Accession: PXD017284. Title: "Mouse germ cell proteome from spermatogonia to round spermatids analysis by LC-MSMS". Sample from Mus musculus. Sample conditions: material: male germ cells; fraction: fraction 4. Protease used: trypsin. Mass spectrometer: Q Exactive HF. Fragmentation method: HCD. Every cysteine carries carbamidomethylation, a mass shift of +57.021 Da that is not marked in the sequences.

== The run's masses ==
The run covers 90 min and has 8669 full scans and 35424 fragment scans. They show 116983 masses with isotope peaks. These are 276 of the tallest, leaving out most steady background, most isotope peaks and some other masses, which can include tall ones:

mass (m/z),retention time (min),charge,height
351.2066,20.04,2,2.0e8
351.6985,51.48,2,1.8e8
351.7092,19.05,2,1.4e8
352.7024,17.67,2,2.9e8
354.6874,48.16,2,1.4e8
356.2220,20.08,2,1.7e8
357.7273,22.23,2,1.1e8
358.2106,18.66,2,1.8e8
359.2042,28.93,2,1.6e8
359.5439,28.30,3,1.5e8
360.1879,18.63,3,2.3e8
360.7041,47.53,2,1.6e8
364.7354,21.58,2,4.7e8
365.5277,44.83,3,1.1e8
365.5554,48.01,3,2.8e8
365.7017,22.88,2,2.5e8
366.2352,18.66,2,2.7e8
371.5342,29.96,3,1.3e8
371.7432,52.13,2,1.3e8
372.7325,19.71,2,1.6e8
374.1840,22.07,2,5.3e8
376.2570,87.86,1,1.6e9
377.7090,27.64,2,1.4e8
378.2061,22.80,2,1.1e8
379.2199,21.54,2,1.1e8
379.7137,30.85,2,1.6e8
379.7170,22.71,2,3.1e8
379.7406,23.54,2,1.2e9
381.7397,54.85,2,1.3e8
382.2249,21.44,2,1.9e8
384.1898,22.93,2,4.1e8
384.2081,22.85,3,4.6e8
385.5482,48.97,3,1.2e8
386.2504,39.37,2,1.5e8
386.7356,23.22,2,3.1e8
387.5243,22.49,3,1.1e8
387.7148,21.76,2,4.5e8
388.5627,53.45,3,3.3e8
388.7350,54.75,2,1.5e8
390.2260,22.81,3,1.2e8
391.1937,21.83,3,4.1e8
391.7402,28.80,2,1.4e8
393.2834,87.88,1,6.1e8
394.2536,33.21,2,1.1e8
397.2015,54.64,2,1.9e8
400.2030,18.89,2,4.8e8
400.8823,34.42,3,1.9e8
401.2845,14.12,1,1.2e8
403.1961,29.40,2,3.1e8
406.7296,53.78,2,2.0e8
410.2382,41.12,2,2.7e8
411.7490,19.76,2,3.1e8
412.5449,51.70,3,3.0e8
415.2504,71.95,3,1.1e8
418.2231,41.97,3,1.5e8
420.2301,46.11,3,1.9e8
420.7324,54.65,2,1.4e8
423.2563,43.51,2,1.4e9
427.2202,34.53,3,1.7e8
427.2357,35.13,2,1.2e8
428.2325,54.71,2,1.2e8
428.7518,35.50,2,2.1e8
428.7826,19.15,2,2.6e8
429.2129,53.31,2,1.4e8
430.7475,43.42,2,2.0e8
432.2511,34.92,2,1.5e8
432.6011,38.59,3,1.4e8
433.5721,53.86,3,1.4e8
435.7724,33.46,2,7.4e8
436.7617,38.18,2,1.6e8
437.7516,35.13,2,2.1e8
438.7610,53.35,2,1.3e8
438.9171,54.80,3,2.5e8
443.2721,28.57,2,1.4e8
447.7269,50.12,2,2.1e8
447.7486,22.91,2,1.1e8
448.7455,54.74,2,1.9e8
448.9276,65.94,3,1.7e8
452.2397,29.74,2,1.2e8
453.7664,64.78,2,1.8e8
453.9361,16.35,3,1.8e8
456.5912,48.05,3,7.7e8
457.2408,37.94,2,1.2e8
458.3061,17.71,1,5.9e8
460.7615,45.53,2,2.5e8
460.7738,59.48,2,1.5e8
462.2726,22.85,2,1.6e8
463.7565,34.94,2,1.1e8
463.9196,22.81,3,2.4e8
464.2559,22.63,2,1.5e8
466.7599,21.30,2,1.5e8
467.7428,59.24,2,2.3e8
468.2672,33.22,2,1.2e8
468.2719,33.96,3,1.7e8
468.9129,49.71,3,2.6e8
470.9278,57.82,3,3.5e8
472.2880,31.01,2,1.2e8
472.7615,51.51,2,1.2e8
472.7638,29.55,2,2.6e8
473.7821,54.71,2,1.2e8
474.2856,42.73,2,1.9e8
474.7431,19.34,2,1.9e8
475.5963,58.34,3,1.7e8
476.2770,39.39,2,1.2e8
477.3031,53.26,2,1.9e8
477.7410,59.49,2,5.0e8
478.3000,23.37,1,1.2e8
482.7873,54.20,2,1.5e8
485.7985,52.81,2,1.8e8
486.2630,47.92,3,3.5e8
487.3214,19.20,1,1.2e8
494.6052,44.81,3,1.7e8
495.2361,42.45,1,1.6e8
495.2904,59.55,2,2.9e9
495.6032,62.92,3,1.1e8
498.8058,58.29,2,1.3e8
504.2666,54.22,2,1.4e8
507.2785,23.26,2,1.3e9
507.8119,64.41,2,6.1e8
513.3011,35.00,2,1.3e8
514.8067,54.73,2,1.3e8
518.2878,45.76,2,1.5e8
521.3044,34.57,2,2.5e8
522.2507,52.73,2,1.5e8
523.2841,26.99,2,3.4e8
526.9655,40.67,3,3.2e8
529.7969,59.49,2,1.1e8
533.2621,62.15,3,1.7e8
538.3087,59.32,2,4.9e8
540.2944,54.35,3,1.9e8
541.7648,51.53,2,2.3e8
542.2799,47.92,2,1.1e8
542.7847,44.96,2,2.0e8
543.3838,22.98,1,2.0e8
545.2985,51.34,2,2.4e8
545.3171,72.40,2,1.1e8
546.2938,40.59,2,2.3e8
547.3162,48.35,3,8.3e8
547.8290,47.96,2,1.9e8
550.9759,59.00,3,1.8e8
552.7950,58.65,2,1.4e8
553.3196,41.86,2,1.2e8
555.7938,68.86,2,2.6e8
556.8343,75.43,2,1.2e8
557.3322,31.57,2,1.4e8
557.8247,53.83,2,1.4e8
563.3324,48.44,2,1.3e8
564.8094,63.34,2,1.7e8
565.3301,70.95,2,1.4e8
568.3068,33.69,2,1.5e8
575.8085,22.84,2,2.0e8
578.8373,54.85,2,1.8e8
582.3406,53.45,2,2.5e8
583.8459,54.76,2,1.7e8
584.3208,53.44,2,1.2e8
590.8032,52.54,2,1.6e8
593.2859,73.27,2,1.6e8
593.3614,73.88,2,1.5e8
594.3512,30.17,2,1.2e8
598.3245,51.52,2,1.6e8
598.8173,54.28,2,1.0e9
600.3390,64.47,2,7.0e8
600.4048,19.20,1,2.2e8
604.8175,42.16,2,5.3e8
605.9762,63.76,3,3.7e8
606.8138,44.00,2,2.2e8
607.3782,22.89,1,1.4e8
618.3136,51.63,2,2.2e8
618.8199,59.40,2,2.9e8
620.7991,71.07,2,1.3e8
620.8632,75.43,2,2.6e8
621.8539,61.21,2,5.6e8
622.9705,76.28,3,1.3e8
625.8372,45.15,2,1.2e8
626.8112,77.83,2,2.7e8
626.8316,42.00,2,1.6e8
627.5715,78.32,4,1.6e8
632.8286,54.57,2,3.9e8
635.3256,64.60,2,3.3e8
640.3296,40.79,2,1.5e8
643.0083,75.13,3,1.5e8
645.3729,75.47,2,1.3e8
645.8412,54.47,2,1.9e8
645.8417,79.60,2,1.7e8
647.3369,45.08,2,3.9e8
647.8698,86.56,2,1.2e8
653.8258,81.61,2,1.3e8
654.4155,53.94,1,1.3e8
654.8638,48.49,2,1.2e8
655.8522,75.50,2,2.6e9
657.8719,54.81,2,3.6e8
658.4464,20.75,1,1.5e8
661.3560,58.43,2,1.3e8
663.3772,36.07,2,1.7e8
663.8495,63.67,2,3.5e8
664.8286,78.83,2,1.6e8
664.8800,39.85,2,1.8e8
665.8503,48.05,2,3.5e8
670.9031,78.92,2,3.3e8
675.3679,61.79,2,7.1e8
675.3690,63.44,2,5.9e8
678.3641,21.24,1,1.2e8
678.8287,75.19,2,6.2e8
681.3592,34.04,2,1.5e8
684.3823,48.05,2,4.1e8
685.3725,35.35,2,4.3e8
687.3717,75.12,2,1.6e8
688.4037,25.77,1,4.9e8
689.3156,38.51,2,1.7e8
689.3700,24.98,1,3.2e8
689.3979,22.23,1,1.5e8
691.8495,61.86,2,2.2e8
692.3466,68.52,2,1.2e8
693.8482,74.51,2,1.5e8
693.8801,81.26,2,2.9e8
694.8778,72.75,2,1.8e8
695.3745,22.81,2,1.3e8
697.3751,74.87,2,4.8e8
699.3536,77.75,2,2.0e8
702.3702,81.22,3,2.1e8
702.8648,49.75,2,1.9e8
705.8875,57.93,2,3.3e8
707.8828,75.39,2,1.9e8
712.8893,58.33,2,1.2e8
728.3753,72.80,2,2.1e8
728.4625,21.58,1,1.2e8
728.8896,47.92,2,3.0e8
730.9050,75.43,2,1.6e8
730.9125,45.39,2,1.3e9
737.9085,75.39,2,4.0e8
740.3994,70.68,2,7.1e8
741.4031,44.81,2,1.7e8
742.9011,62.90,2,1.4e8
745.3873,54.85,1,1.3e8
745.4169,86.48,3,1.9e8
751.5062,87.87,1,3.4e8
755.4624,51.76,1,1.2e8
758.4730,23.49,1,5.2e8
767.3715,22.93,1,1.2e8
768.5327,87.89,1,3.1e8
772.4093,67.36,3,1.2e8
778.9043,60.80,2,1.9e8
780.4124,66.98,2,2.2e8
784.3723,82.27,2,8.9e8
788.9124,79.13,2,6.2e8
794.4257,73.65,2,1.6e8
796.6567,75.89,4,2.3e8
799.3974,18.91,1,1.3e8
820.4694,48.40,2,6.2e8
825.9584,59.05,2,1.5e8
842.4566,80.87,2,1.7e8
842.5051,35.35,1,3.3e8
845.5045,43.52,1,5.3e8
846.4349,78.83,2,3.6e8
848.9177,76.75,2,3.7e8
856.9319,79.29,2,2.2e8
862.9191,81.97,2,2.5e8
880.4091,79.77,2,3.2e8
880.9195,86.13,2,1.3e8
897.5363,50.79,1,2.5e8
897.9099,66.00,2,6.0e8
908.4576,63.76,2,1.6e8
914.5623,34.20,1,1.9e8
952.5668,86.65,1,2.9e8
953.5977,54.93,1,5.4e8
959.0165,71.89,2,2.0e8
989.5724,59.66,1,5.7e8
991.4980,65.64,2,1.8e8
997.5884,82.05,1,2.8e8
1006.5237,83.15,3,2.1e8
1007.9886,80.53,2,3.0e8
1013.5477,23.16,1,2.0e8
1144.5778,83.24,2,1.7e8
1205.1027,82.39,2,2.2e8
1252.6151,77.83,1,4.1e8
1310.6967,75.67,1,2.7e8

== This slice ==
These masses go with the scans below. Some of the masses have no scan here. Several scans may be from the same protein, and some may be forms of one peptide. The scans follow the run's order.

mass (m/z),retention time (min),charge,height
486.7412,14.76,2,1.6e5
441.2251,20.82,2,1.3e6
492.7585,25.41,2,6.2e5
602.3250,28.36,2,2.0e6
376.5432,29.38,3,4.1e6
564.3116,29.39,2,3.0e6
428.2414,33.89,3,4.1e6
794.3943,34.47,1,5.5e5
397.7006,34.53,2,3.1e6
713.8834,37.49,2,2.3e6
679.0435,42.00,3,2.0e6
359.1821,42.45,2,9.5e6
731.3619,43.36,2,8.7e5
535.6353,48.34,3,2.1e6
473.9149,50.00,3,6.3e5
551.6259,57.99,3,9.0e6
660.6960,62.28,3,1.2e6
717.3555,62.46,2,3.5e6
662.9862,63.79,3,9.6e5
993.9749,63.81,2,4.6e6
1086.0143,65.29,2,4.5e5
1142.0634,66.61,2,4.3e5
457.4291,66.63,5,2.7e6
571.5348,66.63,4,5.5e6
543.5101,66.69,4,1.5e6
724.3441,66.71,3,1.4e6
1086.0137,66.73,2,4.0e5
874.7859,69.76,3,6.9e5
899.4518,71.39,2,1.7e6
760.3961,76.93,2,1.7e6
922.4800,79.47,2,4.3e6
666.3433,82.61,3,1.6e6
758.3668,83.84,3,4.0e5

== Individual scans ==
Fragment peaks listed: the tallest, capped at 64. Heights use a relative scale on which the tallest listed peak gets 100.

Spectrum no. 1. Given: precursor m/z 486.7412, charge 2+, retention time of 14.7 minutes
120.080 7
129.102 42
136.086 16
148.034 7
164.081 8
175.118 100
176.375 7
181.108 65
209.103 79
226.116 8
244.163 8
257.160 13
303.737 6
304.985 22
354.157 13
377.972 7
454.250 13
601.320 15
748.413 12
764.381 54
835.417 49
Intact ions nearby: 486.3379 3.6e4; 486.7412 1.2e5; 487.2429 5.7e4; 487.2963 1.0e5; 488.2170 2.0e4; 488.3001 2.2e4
Sequence: HAYFAHAR, very strong, 99%
Peak labels: 175.12 -> y1 | 209.10 -> b2 | 181.11 -> a2 | 764.38 -> y6 | 835.42 -> y7 | 601.32 -> y5 | 454.25 -> y4 | 354.16 -> b3-H2O | 120.08 -> immonium F

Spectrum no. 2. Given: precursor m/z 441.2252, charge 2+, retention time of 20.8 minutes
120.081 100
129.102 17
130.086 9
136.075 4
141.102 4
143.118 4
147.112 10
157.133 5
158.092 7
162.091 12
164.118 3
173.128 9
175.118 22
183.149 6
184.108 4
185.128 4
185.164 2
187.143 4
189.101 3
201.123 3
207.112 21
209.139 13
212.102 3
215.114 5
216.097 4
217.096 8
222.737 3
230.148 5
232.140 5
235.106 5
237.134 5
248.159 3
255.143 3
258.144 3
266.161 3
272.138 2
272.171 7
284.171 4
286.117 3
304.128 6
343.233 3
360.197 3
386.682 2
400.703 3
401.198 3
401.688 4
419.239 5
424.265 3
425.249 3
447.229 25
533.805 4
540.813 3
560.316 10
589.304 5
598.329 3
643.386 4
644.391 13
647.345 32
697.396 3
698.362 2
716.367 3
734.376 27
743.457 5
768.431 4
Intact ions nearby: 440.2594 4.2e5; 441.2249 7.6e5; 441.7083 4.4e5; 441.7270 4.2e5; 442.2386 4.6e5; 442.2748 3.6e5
Sequence: FSSLSQGR, very strong, 99%
Peak labels: 120.08 -> immonium F | 647.35 -> y6 | 734.38 -> y7 | 447.23 -> y4 | 175.12 -> y1 | 207.11 -> a2 | 560.32 -> y5 | 173.13 -> SL-CO internal | 217.10 -> b2-H2O | 158.09 -> y1-NH3 | 304.13 -> b3-H2O | 235.11 -> b2 | 215.11 -> y2-NH3 | 232.14 -> y2 | 216.10 -> SQ internal | 716.37 -> y7-H2O | 360.20 -> y3 | 201.12 -> SL internal

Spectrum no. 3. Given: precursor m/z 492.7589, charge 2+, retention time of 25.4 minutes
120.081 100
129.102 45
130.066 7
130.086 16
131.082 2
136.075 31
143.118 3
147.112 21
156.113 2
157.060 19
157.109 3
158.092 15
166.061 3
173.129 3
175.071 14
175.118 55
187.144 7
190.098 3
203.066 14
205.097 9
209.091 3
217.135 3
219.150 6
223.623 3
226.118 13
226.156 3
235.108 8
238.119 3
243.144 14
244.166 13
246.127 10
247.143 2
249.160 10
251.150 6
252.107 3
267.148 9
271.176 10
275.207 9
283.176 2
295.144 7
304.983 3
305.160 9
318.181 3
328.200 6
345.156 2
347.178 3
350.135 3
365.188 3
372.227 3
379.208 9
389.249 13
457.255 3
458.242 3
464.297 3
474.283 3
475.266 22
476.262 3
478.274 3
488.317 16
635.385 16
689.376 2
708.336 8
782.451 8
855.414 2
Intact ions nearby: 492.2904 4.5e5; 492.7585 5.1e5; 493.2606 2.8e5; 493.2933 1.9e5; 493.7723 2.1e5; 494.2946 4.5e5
Sequence: SDFFVNKK, very strong, 99%
Peak labels: 120.08 -> immonium F | 129.10 -> y1-H2O | 147.11 -> y1 | 488.32 -> y4 | 635.39 -> y5 | 130.09 -> y1-NH3 | 175.07 -> a2 | 203.07 -> b2 | 389.25 -> y3 | 275.21 -> y2 | 782.45 -> y6 | 372.23 -> y3-NH3 | 350.14 -> b3

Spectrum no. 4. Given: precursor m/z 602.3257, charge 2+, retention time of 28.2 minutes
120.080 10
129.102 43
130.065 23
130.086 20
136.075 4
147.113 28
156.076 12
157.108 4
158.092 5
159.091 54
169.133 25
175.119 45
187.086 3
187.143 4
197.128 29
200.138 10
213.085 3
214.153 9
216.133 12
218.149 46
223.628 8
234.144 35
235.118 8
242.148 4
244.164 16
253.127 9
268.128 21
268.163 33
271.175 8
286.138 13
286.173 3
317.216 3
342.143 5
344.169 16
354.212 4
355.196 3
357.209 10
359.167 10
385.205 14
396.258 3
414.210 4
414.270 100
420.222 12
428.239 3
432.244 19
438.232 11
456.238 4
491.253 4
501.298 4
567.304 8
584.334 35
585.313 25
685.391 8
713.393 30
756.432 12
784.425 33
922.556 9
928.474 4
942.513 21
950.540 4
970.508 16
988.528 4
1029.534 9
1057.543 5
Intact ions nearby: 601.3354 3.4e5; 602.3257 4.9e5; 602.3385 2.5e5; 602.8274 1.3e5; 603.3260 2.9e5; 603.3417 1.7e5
Sequence: RLVSQEAWSK, strong, 90%
Peak labels: 159.09 -> immonium W | 129.10 -> y1-H2O | 234.14 -> y2 | 784.43 -> b7 | 713.39 -> b6 | 147.11 -> y1 | 942.51 -> a8 | 130.09 -> y1-NH3 | 970.51 -> b8 | 216.13 -> y2-H2O | 756.43 -> a7 | 420.22 -> y3 | 1029.53 -> y9-H2O | 1057.54 -> b9 | 491.25 -> y4

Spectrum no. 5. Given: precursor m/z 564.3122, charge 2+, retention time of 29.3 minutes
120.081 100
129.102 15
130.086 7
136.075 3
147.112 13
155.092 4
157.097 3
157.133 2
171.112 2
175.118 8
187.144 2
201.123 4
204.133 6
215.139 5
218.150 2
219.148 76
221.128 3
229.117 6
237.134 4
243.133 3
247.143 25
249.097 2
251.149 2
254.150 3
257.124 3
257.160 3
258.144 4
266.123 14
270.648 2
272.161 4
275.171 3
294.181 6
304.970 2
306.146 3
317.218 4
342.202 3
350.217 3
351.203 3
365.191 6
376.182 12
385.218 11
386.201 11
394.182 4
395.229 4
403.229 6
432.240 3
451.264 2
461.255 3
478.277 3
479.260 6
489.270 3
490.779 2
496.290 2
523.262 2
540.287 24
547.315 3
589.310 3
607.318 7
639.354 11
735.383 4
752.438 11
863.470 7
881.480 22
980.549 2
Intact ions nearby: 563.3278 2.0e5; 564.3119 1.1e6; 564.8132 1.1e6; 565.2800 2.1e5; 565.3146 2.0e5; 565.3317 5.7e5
Sequence: FVELVHQQK, very strong, 99%
Peak labels: 120.08 -> immonium F | 219.15 -> a2 | 247.14 -> b2 | 540.29 -> y4 | 881.48 -> y7 | 129.10 -> y1-H2O | 266.12 -> HQ internal | 147.11 -> y1 | 376.18 -> b3 | 386.20 -> y3-NH3 | 639.35 -> y5 | 385.22 -> y3-H2O | 752.44 -> y6 | 130.09 -> y1-NH3 | 863.47 -> y7-H2O | 403.23 -> y3 | 479.26 -> ELVH internal | 229.12 -> VE internal | 365.19 -> VHQ internal | 215.14 -> EL-CO internal | 237.13 -> VH internal | 201.12 -> VE-CO internal | 394.18 -> HQQ internal | 258.14 -> y2-NH3 | 489.27 -> b4 | 432.24 -> y7-H2O++ | 478.28 -> LVHQ internal | 257.16 -> y2-H2O | 243.13 -> EL internal | 350.22 -> LVH internal | 275.17 -> y2 | 342.20 -> VEL internal | 257.12 -> QQ internal | 980.55 -> y8 | 523.26 -> y4-NH3 | 490.78 -> y8++ | 270.65 -> y4++

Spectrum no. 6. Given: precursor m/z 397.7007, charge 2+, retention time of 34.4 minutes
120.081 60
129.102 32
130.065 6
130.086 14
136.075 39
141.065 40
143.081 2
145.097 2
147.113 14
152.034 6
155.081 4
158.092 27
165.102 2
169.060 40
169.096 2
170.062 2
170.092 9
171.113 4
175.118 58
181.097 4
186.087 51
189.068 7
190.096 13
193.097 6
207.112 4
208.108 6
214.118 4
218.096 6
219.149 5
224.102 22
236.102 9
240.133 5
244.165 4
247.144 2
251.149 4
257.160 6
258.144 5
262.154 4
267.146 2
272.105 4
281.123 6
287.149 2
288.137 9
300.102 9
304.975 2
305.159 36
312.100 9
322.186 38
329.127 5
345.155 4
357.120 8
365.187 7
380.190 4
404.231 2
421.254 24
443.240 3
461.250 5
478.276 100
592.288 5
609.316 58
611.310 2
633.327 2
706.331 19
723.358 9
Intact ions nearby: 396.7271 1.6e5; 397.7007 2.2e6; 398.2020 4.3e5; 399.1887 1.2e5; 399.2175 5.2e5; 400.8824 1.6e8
Sequence: ANMGVFR, very strong, 99%
Peak labels: 478.28 -> y4 | 120.08 -> immonium F | 175.12 -> y1 | 609.32 -> y5 | 186.09 -> b2 | 169.06 -> b2-NH3 | 322.19 -> y2 | 305.16 -> y5++ | 158.09 -> a2 | 421.25 -> y3 | 706.33 -> y6-NH3 | 300.10 -> b3-NH3 | 723.36 -> y6 | 288.14 -> MGV internal | 357.12 -> b4-NH3 | 189.07 -> MG internal | 461.25 -> y4-NH3 | 592.29 -> y5-NH3 | 219.15 -> VF-CO internal | 404.23 -> y3-NH3 | 170.06 -> b2-NH3 isotope | 247.14 -> VF internal

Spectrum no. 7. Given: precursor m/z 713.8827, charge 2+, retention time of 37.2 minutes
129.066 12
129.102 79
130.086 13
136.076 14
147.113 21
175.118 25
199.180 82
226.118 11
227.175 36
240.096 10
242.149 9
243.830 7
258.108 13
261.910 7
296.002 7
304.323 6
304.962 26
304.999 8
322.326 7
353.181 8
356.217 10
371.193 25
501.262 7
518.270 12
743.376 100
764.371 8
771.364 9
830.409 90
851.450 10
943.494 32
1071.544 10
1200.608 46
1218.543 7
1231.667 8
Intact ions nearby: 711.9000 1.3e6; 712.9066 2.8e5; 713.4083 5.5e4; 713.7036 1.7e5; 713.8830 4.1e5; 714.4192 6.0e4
Sequence: IIEQLSPQAASNR, very strong, 99%
Peak labels: 743.38 -> y7 | 830.41 -> y8 | 199.18 -> a2 | 227.18 -> b2 | 943.49 -> y9 | 371.19 -> IEQ internal | 175.12 -> y1 | 258.11 -> EQ internal | 518.27 -> y5 | 226.12 -> PQ internal | 356.22 -> b3 | 1071.54 -> y10 | 240.10 -> EQ-H2O internal | 242.15 -> QL internal | 353.18 -> IEQ-H2O internal

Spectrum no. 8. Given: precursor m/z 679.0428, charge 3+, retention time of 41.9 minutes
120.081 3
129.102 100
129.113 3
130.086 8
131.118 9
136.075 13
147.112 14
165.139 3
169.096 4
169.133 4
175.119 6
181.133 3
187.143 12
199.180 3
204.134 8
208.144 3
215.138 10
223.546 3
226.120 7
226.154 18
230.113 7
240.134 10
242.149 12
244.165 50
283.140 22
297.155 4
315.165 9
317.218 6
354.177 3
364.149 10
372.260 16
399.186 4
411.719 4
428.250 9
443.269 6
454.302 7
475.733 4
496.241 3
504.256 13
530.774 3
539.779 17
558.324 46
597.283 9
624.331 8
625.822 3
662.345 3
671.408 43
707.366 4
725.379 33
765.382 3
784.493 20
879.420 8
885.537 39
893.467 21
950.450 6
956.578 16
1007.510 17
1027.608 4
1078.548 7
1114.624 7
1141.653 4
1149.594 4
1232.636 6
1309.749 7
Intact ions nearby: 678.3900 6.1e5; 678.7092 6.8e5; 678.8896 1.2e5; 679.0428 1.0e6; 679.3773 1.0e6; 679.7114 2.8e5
Sequence: KPPVSDTPANAATLIGEKPK selected as M+1, very strong, 99%
Peak labels: 129.10 -> y1-H2O | 244.17 -> y2 | 558.32 -> y5 | 671.41 -> y6 | 885.54 -> y8 | 725.38 -> b7 | 283.14 -> PAN internal | 893.47 -> b9 | 784.49 -> y7 | 226.15 -> b2 | 1007.51 -> b10 | 539.78 -> b11++ | 956.58 -> y9 | 372.26 -> y3 | 147.11 -> y1 | 504.26 -> b10++ | 187.14 -> TL-CO internal | 242.15 -> y4-H2O++ | 215.14 -> TL internal | 315.17 -> GEK internal | 428.25 -> IGEK internal | 597.28 -> PPVSDT internal | 624.33 -> b6 | 130.09 -> y1-NH3 | 1078.55 -> b11 | 1309.75 -> y13 | 1232.64 -> b13-H2O | 443.27 -> y8++ | 1141.65 -> y11 | 1149.59 -> b12 | 707.37 -> b7-H2O | 399.19 -> PVSD internal | 297.16 -> GEK-H2O internal | 1027.61 -> y10 | 169.10 -> PA internal | 411.72 -> b8++ | 496.24 -> PPVSD internal | 208.14 -> b2-H2O | 530.77 -> b11-H2O++ | 625.82 -> b13++ | 354.18 -> PANA internal

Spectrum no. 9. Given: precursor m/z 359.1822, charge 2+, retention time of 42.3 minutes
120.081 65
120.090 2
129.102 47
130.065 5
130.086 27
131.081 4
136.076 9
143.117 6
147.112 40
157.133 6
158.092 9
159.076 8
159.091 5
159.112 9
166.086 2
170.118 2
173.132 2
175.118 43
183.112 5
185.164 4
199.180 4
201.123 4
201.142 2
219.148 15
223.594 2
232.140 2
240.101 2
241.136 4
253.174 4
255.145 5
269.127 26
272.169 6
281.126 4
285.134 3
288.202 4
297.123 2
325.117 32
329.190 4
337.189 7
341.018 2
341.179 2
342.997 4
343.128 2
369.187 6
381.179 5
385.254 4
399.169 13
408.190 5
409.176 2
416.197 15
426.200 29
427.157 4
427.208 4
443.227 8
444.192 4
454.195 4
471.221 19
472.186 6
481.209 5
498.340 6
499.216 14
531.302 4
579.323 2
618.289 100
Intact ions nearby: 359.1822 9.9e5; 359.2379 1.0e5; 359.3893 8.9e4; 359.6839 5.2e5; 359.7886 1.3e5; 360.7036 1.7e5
Sequence: no reliable match

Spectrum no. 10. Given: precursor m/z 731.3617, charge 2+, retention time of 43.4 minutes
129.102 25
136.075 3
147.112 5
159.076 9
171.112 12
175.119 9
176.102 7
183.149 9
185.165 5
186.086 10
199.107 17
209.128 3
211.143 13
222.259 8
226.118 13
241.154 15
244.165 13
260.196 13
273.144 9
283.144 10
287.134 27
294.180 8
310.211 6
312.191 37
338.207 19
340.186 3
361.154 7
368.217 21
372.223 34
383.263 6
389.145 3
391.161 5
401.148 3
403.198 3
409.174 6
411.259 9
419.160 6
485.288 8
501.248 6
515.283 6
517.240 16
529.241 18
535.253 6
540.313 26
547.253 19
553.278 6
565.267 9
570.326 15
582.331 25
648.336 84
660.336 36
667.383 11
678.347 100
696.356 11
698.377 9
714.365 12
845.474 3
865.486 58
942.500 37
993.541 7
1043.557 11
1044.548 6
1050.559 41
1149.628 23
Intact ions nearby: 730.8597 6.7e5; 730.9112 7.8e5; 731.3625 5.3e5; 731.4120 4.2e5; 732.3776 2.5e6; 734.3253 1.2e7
Sequence: TGQMTPFGTPAPQK selected as M+1, very strong, 99%
Peak labels: 942.50 -> y9 | 372.22 -> y3 | 287.13 -> b3 | 540.31 -> y5 | 129.10 -> y1-H2O | 1043.56 -> y10 | 159.08 -> b2 | 698.38 -> y7 | 147.11 -> y1 | 401.15 -> b4-NH3

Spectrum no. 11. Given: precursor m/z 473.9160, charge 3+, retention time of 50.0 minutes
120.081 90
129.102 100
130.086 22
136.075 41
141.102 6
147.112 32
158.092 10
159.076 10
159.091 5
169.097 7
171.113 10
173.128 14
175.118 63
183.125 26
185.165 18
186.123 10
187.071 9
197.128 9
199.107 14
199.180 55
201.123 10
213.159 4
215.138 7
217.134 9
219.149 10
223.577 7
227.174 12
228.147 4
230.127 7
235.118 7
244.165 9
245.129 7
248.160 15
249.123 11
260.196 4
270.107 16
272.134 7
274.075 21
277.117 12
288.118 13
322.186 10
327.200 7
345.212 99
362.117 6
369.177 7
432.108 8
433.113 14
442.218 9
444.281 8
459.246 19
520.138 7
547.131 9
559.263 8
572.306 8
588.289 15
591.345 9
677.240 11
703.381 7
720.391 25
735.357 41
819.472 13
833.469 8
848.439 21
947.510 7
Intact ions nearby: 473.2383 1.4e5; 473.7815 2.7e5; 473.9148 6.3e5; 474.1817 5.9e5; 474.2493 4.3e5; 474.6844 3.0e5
Sequence: GKDATVIFEHFR, very strong, 99%
Peak labels: 120.08 -> immonium F | 175.12 -> y1 | 735.36 -> y5 | 848.44 -> y6 | 459.25 -> y3 | 270.11 -> DAT-H2O internal | 588.29 -> y4 | 288.12 -> DAT internal | 322.19 -> y2 | 186.12 -> b2 | 158.09 -> y1-NH3 | 442.22 -> y3-NH3 | 572.31 -> b6 | 947.51 -> y7 | 169.10 -> b2-NH3 | 230.13 -> y3++
Probably mixed in: IIEFVPTK (2+), giving 147.11 -> y1 | 227.17 -> b2 | 248.16 -> y2 | 345.21 -> y3 | 444.28 -> y4 | 591.35 -> y5 | 720.39 -> y6

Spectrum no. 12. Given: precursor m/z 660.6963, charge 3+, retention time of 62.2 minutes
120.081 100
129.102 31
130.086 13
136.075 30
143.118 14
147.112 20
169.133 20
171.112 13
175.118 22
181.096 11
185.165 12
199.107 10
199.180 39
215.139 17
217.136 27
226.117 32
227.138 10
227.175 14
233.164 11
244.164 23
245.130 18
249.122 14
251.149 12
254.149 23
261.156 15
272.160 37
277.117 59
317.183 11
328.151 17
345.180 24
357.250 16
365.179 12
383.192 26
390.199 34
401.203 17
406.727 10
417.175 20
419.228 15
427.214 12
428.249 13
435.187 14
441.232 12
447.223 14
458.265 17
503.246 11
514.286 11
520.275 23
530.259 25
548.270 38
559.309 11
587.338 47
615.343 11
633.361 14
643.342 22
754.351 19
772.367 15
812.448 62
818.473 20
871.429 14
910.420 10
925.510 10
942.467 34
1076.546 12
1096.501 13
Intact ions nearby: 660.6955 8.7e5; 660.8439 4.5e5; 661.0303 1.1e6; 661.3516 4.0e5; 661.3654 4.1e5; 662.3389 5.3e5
Sequence: IHTSTMTVAILPQPTEIK, strong, 90%
Peak labels: 812.45 -> y7 | 587.34 -> y5 | 272.16 -> TVA internal | 942.47 -> b9 | 129.10 -> y1-H2O | 254.15 -> TVA-H2O internal | 147.11 -> y1 | 754.35 -> b7-H2O | 328.15 -> PTE internal | 772.37 -> b7 | 871.43 -> b8 | 130.09 -> y1-NH3 | 441.23 -> PTEI internal | 427.21 -> b8-H2O++ | 251.15 -> b2 | 406.73 -> y7++

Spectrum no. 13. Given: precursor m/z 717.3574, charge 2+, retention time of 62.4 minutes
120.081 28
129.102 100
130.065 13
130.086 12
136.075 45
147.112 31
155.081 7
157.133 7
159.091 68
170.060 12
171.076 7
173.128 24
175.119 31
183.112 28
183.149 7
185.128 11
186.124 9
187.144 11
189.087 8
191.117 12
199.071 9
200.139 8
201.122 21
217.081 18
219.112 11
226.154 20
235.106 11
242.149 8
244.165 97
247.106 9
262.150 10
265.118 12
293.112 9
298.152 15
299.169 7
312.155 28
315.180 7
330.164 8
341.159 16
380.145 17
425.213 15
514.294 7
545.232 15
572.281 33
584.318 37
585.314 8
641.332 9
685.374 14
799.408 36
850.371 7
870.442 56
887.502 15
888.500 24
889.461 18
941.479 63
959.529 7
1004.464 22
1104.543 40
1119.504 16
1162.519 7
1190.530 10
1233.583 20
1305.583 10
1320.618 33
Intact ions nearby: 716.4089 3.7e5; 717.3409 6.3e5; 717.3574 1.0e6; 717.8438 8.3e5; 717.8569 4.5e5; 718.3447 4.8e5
Sequence: ISEYAANIFYSR, strong, 90%
Peak labels: 941.48 -> y8 | 870.44 -> y7 | 136.08 -> immonium Y | 1104.54 -> y9 | 799.41 -> y6 | 572.28 -> y4 | 1320.62 -> y11 | 175.12 -> y1 | 183.11 -> b2-H2O | 312.16 -> b3-H2O | 120.08 -> immonium F | 173.13 -> a2 | 201.12 -> b2 | 1233.58 -> y10 | 217.08 -> SE internal | 380.15 -> SEY internal | 425.21 -> y3 | 265.12 -> EY-CO internal | 235.11 -> YA internal | 262.15 -> y2 | 199.07 -> SE-H2O internal | 293.11 -> EY internal | 189.09 -> SE-CO internal | 330.16 -> b3 | 299.17 -> ANI internal

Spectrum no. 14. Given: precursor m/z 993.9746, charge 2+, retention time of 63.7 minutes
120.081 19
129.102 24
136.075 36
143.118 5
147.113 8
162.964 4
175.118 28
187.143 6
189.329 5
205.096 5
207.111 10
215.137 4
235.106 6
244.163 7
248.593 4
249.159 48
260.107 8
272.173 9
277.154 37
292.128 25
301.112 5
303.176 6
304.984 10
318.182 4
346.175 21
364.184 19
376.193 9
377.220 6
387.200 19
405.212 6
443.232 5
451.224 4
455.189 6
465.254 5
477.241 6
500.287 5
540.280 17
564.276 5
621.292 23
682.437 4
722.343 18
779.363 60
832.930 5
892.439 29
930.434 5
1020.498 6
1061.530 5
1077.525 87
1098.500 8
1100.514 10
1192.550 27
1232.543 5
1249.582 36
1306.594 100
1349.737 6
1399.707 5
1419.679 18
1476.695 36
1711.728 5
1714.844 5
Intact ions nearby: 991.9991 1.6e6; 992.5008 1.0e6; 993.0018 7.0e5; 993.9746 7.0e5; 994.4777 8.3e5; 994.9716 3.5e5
Sequence: IYSFGLGGN[+0.9840]GQLGTGSTSNR, very strong, 99%
Peak labels: 1306.59 -> y14 | 1077.53 -> y11 | 779.36 -> y8 | 249.16 -> a2 | 277.15 -> b2 | 1476.70 -> y16 | 136.08 -> immonium Y | 1249.58 -> y13 | 892.44 -> y9 | 175.12 -> y1 | 1192.55 -> y12 | 292.13 -> SFG internal | 621.29 -> y6 | 346.18 -> b3-H2O | 364.18 -> b3 | 120.08 -> immonium F | 1419.68 -> y15 | 722.34 -> y7 | 207.11 -> SF-CO internal | 376.19 -> y3 | 1020.50 -> y10 | 235.11 -> SF internal | 477.24 -> y4 | 405.21 -> SFGL internal | 455.19 -> YSFG internal | 564.28 -> y5 | 301.11 -> N[+0.9840]GQ internal | 205.10 -> FG internal | 1232.54 -> y13-NH3 | 318.18 -> FGL internal

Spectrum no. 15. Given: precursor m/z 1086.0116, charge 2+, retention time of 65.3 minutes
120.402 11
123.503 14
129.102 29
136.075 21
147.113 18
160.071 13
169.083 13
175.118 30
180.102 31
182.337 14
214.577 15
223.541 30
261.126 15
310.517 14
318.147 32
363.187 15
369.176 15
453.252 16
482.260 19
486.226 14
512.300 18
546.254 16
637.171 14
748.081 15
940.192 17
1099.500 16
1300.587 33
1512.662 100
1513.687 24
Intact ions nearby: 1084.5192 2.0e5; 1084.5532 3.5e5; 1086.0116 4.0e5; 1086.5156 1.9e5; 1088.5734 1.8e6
Sequence: IM[+15.9949]GLDLPDGGHLTHGFMTDK, strong, 90%
Peak labels: 1512.66 -> y14 | 1300.59 -> y12 | 318.15 -> b3 | 129.10 -> y1-H2O | 482.26 -> b5-CH4SO | 147.11 -> y1 | 546.25 -> b5 | 261.13 -> b2 | 363.19 -> y3

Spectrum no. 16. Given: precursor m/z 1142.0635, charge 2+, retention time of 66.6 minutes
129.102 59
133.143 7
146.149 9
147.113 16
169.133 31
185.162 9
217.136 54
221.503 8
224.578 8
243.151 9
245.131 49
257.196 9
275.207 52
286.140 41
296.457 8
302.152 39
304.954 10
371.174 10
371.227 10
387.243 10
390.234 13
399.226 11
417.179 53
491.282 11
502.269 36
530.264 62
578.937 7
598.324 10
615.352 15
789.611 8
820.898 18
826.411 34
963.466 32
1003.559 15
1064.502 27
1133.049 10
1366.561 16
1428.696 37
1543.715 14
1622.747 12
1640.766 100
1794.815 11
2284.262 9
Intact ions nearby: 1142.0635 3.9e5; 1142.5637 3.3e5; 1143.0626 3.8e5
Sequence: IMGLDLPDGGHLTHGFMTDKK, very strong, 99%
Peak labels: 1640.77 -> y15 | 530.26 -> b5 | 129.10 -> y1-H2O | 217.14 -> a2 | 417.18 -> MGLD internal | 275.21 -> y2 | 245.13 -> b2 | 286.14 -> GLD internal | 302.15 -> b3 | 1428.70 -> y13 | 502.27 -> a5 | 826.41 -> y7 | 963.47 -> y8 | 1064.50 -> y9 | 820.90 -> y15++ | 147.11 -> y1 | 1543.72 -> y14 | 390.23 -> y3 | 1622.75 -> y15-H2O | 491.28 -> y4 | 399.23 -> GLDL internal | 1133.05 -> precursor-H2O++ | 257.20 -> y2-H2O

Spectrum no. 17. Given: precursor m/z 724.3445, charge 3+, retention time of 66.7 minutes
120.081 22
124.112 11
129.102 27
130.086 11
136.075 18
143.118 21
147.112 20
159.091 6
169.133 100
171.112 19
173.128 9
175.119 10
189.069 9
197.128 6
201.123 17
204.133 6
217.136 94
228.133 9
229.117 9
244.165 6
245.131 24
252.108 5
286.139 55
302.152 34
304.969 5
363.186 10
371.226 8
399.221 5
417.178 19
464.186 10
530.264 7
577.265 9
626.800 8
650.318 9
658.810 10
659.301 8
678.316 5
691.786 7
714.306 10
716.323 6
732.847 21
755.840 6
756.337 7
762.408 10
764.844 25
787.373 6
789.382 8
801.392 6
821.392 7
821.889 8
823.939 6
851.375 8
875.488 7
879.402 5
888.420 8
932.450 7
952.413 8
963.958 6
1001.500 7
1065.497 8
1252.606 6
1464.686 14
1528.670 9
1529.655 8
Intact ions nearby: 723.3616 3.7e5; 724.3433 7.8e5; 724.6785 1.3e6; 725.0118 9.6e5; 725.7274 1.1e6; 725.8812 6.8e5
Compared with scan 16, the neutral mass is about 112.10 Da lighter. Shared peaks include scan 16's b2, b3, b5 and y1. Moved by the same mass, divided by the ion's charge: scan 16's y7 to 714.31 (y6 here), y8 to 851.38 (y7 here), y9 to 952.41 (y8 here), y15 to 1528.67 (y14 here), y15++ to 764.84 (y14++ here).
Sequence: IMGLDLPDGGHLTHGFM[+15.9949]TDK, very strong, 99%
Peak labels: 217.14 -> a2 | 286.14 -> GLD internal | 302.15 -> b3 | 129.10 -> y1-H2O | 764.84 -> y14++ | 245.13 -> b2 | 120.08 -> immonium F | 732.85 -> y14-CH4SO++ | 147.11 -> y1 | 417.18 -> y7-H2O++ | 1464.69 -> y14-CH4SO | 130.09 -> y1-NH3 | 714.31 -> y6 | 658.81 -> y12++ | 363.19 -> y3 | 464.19 -> PDGGH internal | 1528.67 -> y14 | 952.41 -> y8 | 789.38 -> y15-CH4SO++ | 888.42 -> y8-CH4SO | 821.89 -> y15++ isotope | 851.38 -> y7 | 1065.50 -> y9 | 821.39 -> y15++ | 756.34 -> y14-NH3++ | 530.26 -> b5 | 1001.50 -> y9-CH4SO | 716.32 -> y13++ | 963.96 -> y18++ | 787.37 -> y7-CH4SO | 1252.61 -> y12-CH4SO | 755.84 -> y14-H2O++ | 252.11 -> GGH internal | 399.22 -> GLDL internal

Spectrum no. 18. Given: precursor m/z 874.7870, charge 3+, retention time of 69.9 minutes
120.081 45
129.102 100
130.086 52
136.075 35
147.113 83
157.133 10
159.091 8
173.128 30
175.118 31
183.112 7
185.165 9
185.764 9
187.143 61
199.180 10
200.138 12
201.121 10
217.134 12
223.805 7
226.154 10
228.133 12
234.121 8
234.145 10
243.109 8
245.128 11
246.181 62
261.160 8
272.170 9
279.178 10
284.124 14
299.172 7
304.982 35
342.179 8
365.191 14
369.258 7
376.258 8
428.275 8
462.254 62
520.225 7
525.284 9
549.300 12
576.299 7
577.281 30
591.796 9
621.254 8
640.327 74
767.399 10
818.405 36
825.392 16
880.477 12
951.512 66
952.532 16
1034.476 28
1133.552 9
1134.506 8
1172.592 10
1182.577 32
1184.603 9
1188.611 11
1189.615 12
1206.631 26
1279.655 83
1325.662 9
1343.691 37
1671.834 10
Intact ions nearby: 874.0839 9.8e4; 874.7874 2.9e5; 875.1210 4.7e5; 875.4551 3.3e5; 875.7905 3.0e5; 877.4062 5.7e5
Sequence: KPADLQNLAPGTHPPFITFN[+0.9840]SEVK, very strong, 98%
Peak labels: 129.10 -> y1-H2O | 1279.66 -> y11 | 147.11 -> y1 | 640.33 -> y11++ | 951.51 -> b9 | 246.18 -> y2 | 462.25 -> y4 | 130.09 -> y1-NH3 | 120.08 -> immonium F | 1343.69 -> b13 | 1182.58 -> y10 | 577.28 -> y5 | 1206.63 -> b12 | 825.39 -> y7 | 284.12 -> PAD internal | 880.48 -> b8 | 228.13 -> NL internal | 217.13 -> PF-CO internal | 200.14 -> NL-CO internal | 1189.62 -> b12-NH3 | 1188.61 -> b12-H2O | 245.13 -> PF internal | 279.18 -> b3-H2O | 1671.83 -> y15 | 767.40 -> b7 | 226.15 -> b2 | 1325.66 -> b13-H2O | 591.80 -> y10++ | 342.18 -> PPF internal | 243.11 -> QN internal

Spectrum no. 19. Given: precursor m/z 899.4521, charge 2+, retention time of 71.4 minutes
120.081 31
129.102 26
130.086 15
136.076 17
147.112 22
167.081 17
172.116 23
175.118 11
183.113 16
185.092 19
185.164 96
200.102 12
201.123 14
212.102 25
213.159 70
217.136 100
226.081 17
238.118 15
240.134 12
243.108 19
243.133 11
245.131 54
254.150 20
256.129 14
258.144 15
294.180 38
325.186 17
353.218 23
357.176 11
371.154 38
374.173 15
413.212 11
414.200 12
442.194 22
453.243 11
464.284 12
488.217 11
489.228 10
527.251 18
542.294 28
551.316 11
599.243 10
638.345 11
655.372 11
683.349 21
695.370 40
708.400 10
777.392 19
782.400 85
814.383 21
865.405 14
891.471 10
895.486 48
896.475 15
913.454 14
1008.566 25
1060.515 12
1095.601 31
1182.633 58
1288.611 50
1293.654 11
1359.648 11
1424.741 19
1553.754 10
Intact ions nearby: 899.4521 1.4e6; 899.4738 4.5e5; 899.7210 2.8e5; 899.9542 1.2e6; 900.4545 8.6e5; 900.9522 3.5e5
Sequence: MLENQSSLLSGSSGIFK, very strong, 99%
Peak labels: 217.14 -> a2 | 782.40 -> y8 | 1182.63 -> y12 | 245.13 -> b2 | 895.49 -> y9 | 695.37 -> y7 | 294.18 -> y2 | 120.08 -> immonium F | 1095.60 -> y11 | 129.10 -> y1-H2O | 1008.57 -> y10 | 147.11 -> y1 | 243.11 -> NQ internal | 1424.74 -> y14 | 777.39 -> y15++ | 183.11 -> SL-H2O internal | 258.14 -> LSG internal | 130.09 -> y1-NH3 | 374.17 -> b3 | 201.12 -> SL internal | 464.28 -> y4 | 240.13 -> LSG-H2O internal | 551.32 -> y5 | 357.18 -> LEN internal | 243.13 -> LE internal | 488.22 -> b4 | 1293.65 -> y13-NH3 | 638.35 -> y6 | 599.24 -> b5-NH3

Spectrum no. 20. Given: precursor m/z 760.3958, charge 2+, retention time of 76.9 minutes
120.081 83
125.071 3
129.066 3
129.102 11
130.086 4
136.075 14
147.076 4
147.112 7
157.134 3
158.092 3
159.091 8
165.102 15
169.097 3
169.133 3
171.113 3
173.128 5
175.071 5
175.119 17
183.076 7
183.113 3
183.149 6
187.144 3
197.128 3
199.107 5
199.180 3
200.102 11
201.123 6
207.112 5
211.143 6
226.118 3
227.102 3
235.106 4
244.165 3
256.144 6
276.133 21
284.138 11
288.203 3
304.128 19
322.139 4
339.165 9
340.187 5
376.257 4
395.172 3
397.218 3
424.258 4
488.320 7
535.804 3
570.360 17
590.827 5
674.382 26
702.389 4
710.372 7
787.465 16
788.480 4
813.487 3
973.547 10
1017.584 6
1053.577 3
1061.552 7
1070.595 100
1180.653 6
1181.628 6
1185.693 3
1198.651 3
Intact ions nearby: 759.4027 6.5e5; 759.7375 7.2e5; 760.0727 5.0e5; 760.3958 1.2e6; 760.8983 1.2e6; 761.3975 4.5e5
Sequence: SSFQPWLGETVLR, very strong, 99%
Peak labels: 1070.60 -> y9 | 120.08 -> immonium F | 674.38 -> y6 | 276.13 -> FQ internal | 304.13 -> b3-H2O | 175.12 -> y1 | 787.47 -> y7 | 284.14 -> PW internal | 973.55 -> y8 | 159.09 -> immonium W | 488.32 -> y4 | 201.12 -> TV internal | 1181.63 -> y10-NH3 | 1180.65 -> y10-H2O | 256.14 -> PW-CO internal | 173.13 -> TV-CO internal | 207.11 -> SF-CO internal | 175.07 -> b2 | 590.83 -> y10-H2O++ | 322.14 -> b3 | 235.11 -> SF internal | 147.08 -> a2 | 183.11 -> TV-H2O internal | 226.12 -> QP internal | 1198.65 -> y10 | 535.80 -> y9++ | 158.09 -> y1-NH3 | 1053.58 -> y9-NH3 | 288.20 -> y2 | 171.11 -> LG internal

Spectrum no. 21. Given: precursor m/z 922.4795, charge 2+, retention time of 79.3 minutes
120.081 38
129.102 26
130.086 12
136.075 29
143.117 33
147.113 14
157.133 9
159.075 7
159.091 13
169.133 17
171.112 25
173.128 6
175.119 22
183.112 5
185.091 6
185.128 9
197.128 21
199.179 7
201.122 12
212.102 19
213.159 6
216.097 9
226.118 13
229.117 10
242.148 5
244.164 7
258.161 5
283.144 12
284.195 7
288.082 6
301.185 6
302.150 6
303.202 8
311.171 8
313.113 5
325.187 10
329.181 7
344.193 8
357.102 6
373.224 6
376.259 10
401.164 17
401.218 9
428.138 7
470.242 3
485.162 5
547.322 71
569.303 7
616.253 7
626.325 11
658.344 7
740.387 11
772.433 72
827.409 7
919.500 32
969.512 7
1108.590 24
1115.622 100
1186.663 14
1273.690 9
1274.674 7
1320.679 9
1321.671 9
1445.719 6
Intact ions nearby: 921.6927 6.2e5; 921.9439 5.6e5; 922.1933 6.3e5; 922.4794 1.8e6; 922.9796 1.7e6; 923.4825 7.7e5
Sequence: GILDGN[+0.9840]SAPVFPQPFGVK, strong, 95%
Peak labels: 1115.62 -> y10 | 772.43 -> y7 | 547.32 -> y5 | 120.08 -> immonium F | 143.12 -> a2 | 919.50 -> y8 | 129.10 -> y1-H2O | 171.11 -> b2 | 197.13 -> PV internal | 401.16 -> LDGN[+0.9840] internal | 169.13 -> PV-CO internal | 147.11 -> y1 | 1186.66 -> y11 | 226.12 -> PQ internal | 130.09 -> y1-NH3 | 201.12 -> LD-CO internal | 626.33 -> PQPFGV internal | 229.12 -> LD internal | 401.22 -> PFGV internal | 1273.69 -> y12 | 303.20 -> y3 | 284.20 -> b3 | 569.30 -> PVFPQ internal | 159.08 -> SA internal | 302.15 -> PFG internal | 288.08 -> DGN[+0.9840] internal | 470.24 -> FPQP internal

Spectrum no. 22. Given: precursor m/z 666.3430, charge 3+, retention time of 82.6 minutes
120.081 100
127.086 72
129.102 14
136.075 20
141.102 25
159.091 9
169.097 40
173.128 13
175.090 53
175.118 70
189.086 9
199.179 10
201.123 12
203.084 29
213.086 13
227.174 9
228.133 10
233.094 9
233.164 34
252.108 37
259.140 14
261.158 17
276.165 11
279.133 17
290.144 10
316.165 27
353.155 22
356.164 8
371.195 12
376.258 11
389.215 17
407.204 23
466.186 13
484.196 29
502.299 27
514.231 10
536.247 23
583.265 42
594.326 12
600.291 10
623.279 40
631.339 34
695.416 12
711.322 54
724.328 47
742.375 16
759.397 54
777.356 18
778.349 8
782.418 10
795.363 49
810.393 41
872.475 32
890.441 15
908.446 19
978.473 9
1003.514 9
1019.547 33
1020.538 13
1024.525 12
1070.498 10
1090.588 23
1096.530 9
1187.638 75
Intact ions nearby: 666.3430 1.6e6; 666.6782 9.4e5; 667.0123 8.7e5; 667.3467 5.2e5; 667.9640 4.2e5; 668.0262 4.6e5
Sequence: NHTMVQVPAFLQELVDR, very strong, 99%
Peak labels: 120.08 -> immonium F | 1187.64 -> y10 | 175.12 -> y1 | 711.32 -> b6 | 759.40 -> y6 | 583.27 -> b5 | 810.39 -> b7 | 169.10 -> PA internal | 252.11 -> b2 | 631.34 -> y5 | 233.16 -> FL-CO internal | 1019.55 -> y8 | 872.48 -> y7 | 484.20 -> b4 | 316.17 -> PAF internal | 502.30 -> y4 | 141.10 -> PA-CO internal | 1090.59 -> y9 | 353.16 -> b3 | 261.16 -> FL internal | 389.22 -> y3 | 742.38 -> y6-NH3 | 466.19 -> b4-H2O | 371.20 -> y6-H2O++ | 594.33 -> y10++ | 228.13 -> VQ internal | 290.14 -> y2 | 233.09 -> TM internal | 978.47 -> b9 | 356.16 -> b6++

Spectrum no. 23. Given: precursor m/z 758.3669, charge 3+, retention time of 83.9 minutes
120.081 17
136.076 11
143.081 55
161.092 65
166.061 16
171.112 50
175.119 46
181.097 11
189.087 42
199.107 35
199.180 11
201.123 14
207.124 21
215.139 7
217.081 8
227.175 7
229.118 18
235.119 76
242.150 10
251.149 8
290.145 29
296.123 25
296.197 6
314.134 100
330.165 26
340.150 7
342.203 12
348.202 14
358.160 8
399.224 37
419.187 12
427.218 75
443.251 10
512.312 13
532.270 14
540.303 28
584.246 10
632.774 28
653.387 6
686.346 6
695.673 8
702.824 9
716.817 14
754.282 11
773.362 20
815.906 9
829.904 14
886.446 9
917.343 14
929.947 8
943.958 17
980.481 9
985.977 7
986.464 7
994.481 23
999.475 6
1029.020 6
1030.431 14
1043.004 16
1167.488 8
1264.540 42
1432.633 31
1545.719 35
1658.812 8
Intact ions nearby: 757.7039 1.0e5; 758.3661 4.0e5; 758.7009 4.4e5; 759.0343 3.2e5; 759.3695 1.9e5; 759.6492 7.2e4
Sequence: unassigned

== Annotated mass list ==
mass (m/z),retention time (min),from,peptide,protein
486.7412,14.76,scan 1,HAYFAHAR,Crnkl1
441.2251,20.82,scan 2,FSSLSQGR,Tex15
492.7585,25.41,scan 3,SDFFVNKK,Herc4
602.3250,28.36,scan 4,RLVSQEAWSK,Usp48
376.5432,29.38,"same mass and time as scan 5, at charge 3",FVELVHQQK,Thoc2
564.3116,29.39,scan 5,FVELVHQQK,Thoc2
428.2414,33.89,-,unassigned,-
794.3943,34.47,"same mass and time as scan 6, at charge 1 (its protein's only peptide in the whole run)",ANMGVFR,Tbc1d13 (rests on one peptide)
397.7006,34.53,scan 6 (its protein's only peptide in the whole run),ANMGVFR,Tbc1d13 (rests on one peptide)
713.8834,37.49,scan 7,IIEQLSPQAASNR,Ercc6
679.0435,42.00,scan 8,KPPVSDTPANAATLIGEKPK selected as M+1,Ercc6
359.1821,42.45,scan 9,unassigned,-
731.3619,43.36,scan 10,TGQMTPFGTPAPQK selected as M+1,Ercc6
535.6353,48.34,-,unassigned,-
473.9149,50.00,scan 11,GKDATVIFEHFR,Tex15
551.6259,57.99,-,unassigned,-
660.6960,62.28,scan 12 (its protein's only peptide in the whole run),IHTSTMTVAILPQPTEIK,Mtrf1l (rests on one peptide)
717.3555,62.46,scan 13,ISEYAANIFYSR,Usp48
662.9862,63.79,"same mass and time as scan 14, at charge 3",IYSFGLGGN[+0.9840]GQLGTGSTSNR,Herc4
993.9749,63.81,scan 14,IYSFGLGGN[+0.9840]GQLGTGSTSNR,Herc4
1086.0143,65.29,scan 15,IM[+15.9949]GLDLPDGGHLTHGFMTDK,Shmt1
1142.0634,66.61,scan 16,IMGLDLPDGGHLTHGFMTDKK,Shmt1
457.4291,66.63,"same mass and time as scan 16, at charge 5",IMGLDLPDGGHLTHGFMTDKK,Shmt1
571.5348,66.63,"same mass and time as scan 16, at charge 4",IMGLDLPDGGHLTHGFMTDKK,Shmt1
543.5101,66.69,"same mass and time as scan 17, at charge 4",IMGLDLPDGGHLTHGFM[+15.9949]TDK,Shmt1
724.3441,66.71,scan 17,IMGLDLPDGGHLTHGFM[+15.9949]TDK,Shmt1
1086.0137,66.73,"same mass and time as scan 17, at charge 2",IMGLDLPDGGHLTHGFM[+15.9949]TDK,Shmt1
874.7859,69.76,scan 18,KPADLQNLAPGTHPPFITFN[+0.9840]SEVK,Clic4
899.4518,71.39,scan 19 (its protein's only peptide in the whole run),MLENQSSLLSGSSGIFK,Slc16a10 (rests on one peptide)
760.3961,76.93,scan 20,SSFQPWLGETVLR,Cep78
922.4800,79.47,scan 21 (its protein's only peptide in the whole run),GILDGN[+0.9840]SAPVFPQPFGVK,Adprh (rests on one peptide)
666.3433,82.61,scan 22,NHTMVQVPAFLQELVDR,Usp48
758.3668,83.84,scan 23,unassigned,-

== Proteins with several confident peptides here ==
- Scans 2 and 11: 2 peptides of Testis-expressed protein 15 (Tex15, F8VPN2). These scans cover residues 28-39 and 1056-1063 of its 2785 residues.
- Scans 3 and 14: 2 peptides of Probable E3 ubiquitin-protein ligase HERC4 (Herc4, Q6PAV2). These scans cover residues 28-35 and 316-335 of its 1057 residues.
- Scans 4, 13 and 22: 3 peptides of Ubiquitin carboxyl-terminal hydrolase 48 (Usp48, Q3V0C5). These scans cover residues 425-441, 529-540 and 664-673 of its 1052 residues.
- Scans 7, 8 and 10: 3 peptides of DNA excision repair protein ERCC-6 (Ercc6, F8VPZ5). These scans cover residues 153-165, 243-256 and 1048-1067 of its 1481 residues.
- Scans 15, 16 and 17: 2 peptides of Serine hydroxymethyltransferase, cytosolic (Shmt1, P50431). These scans cover residues 132-152 of its 478 residues.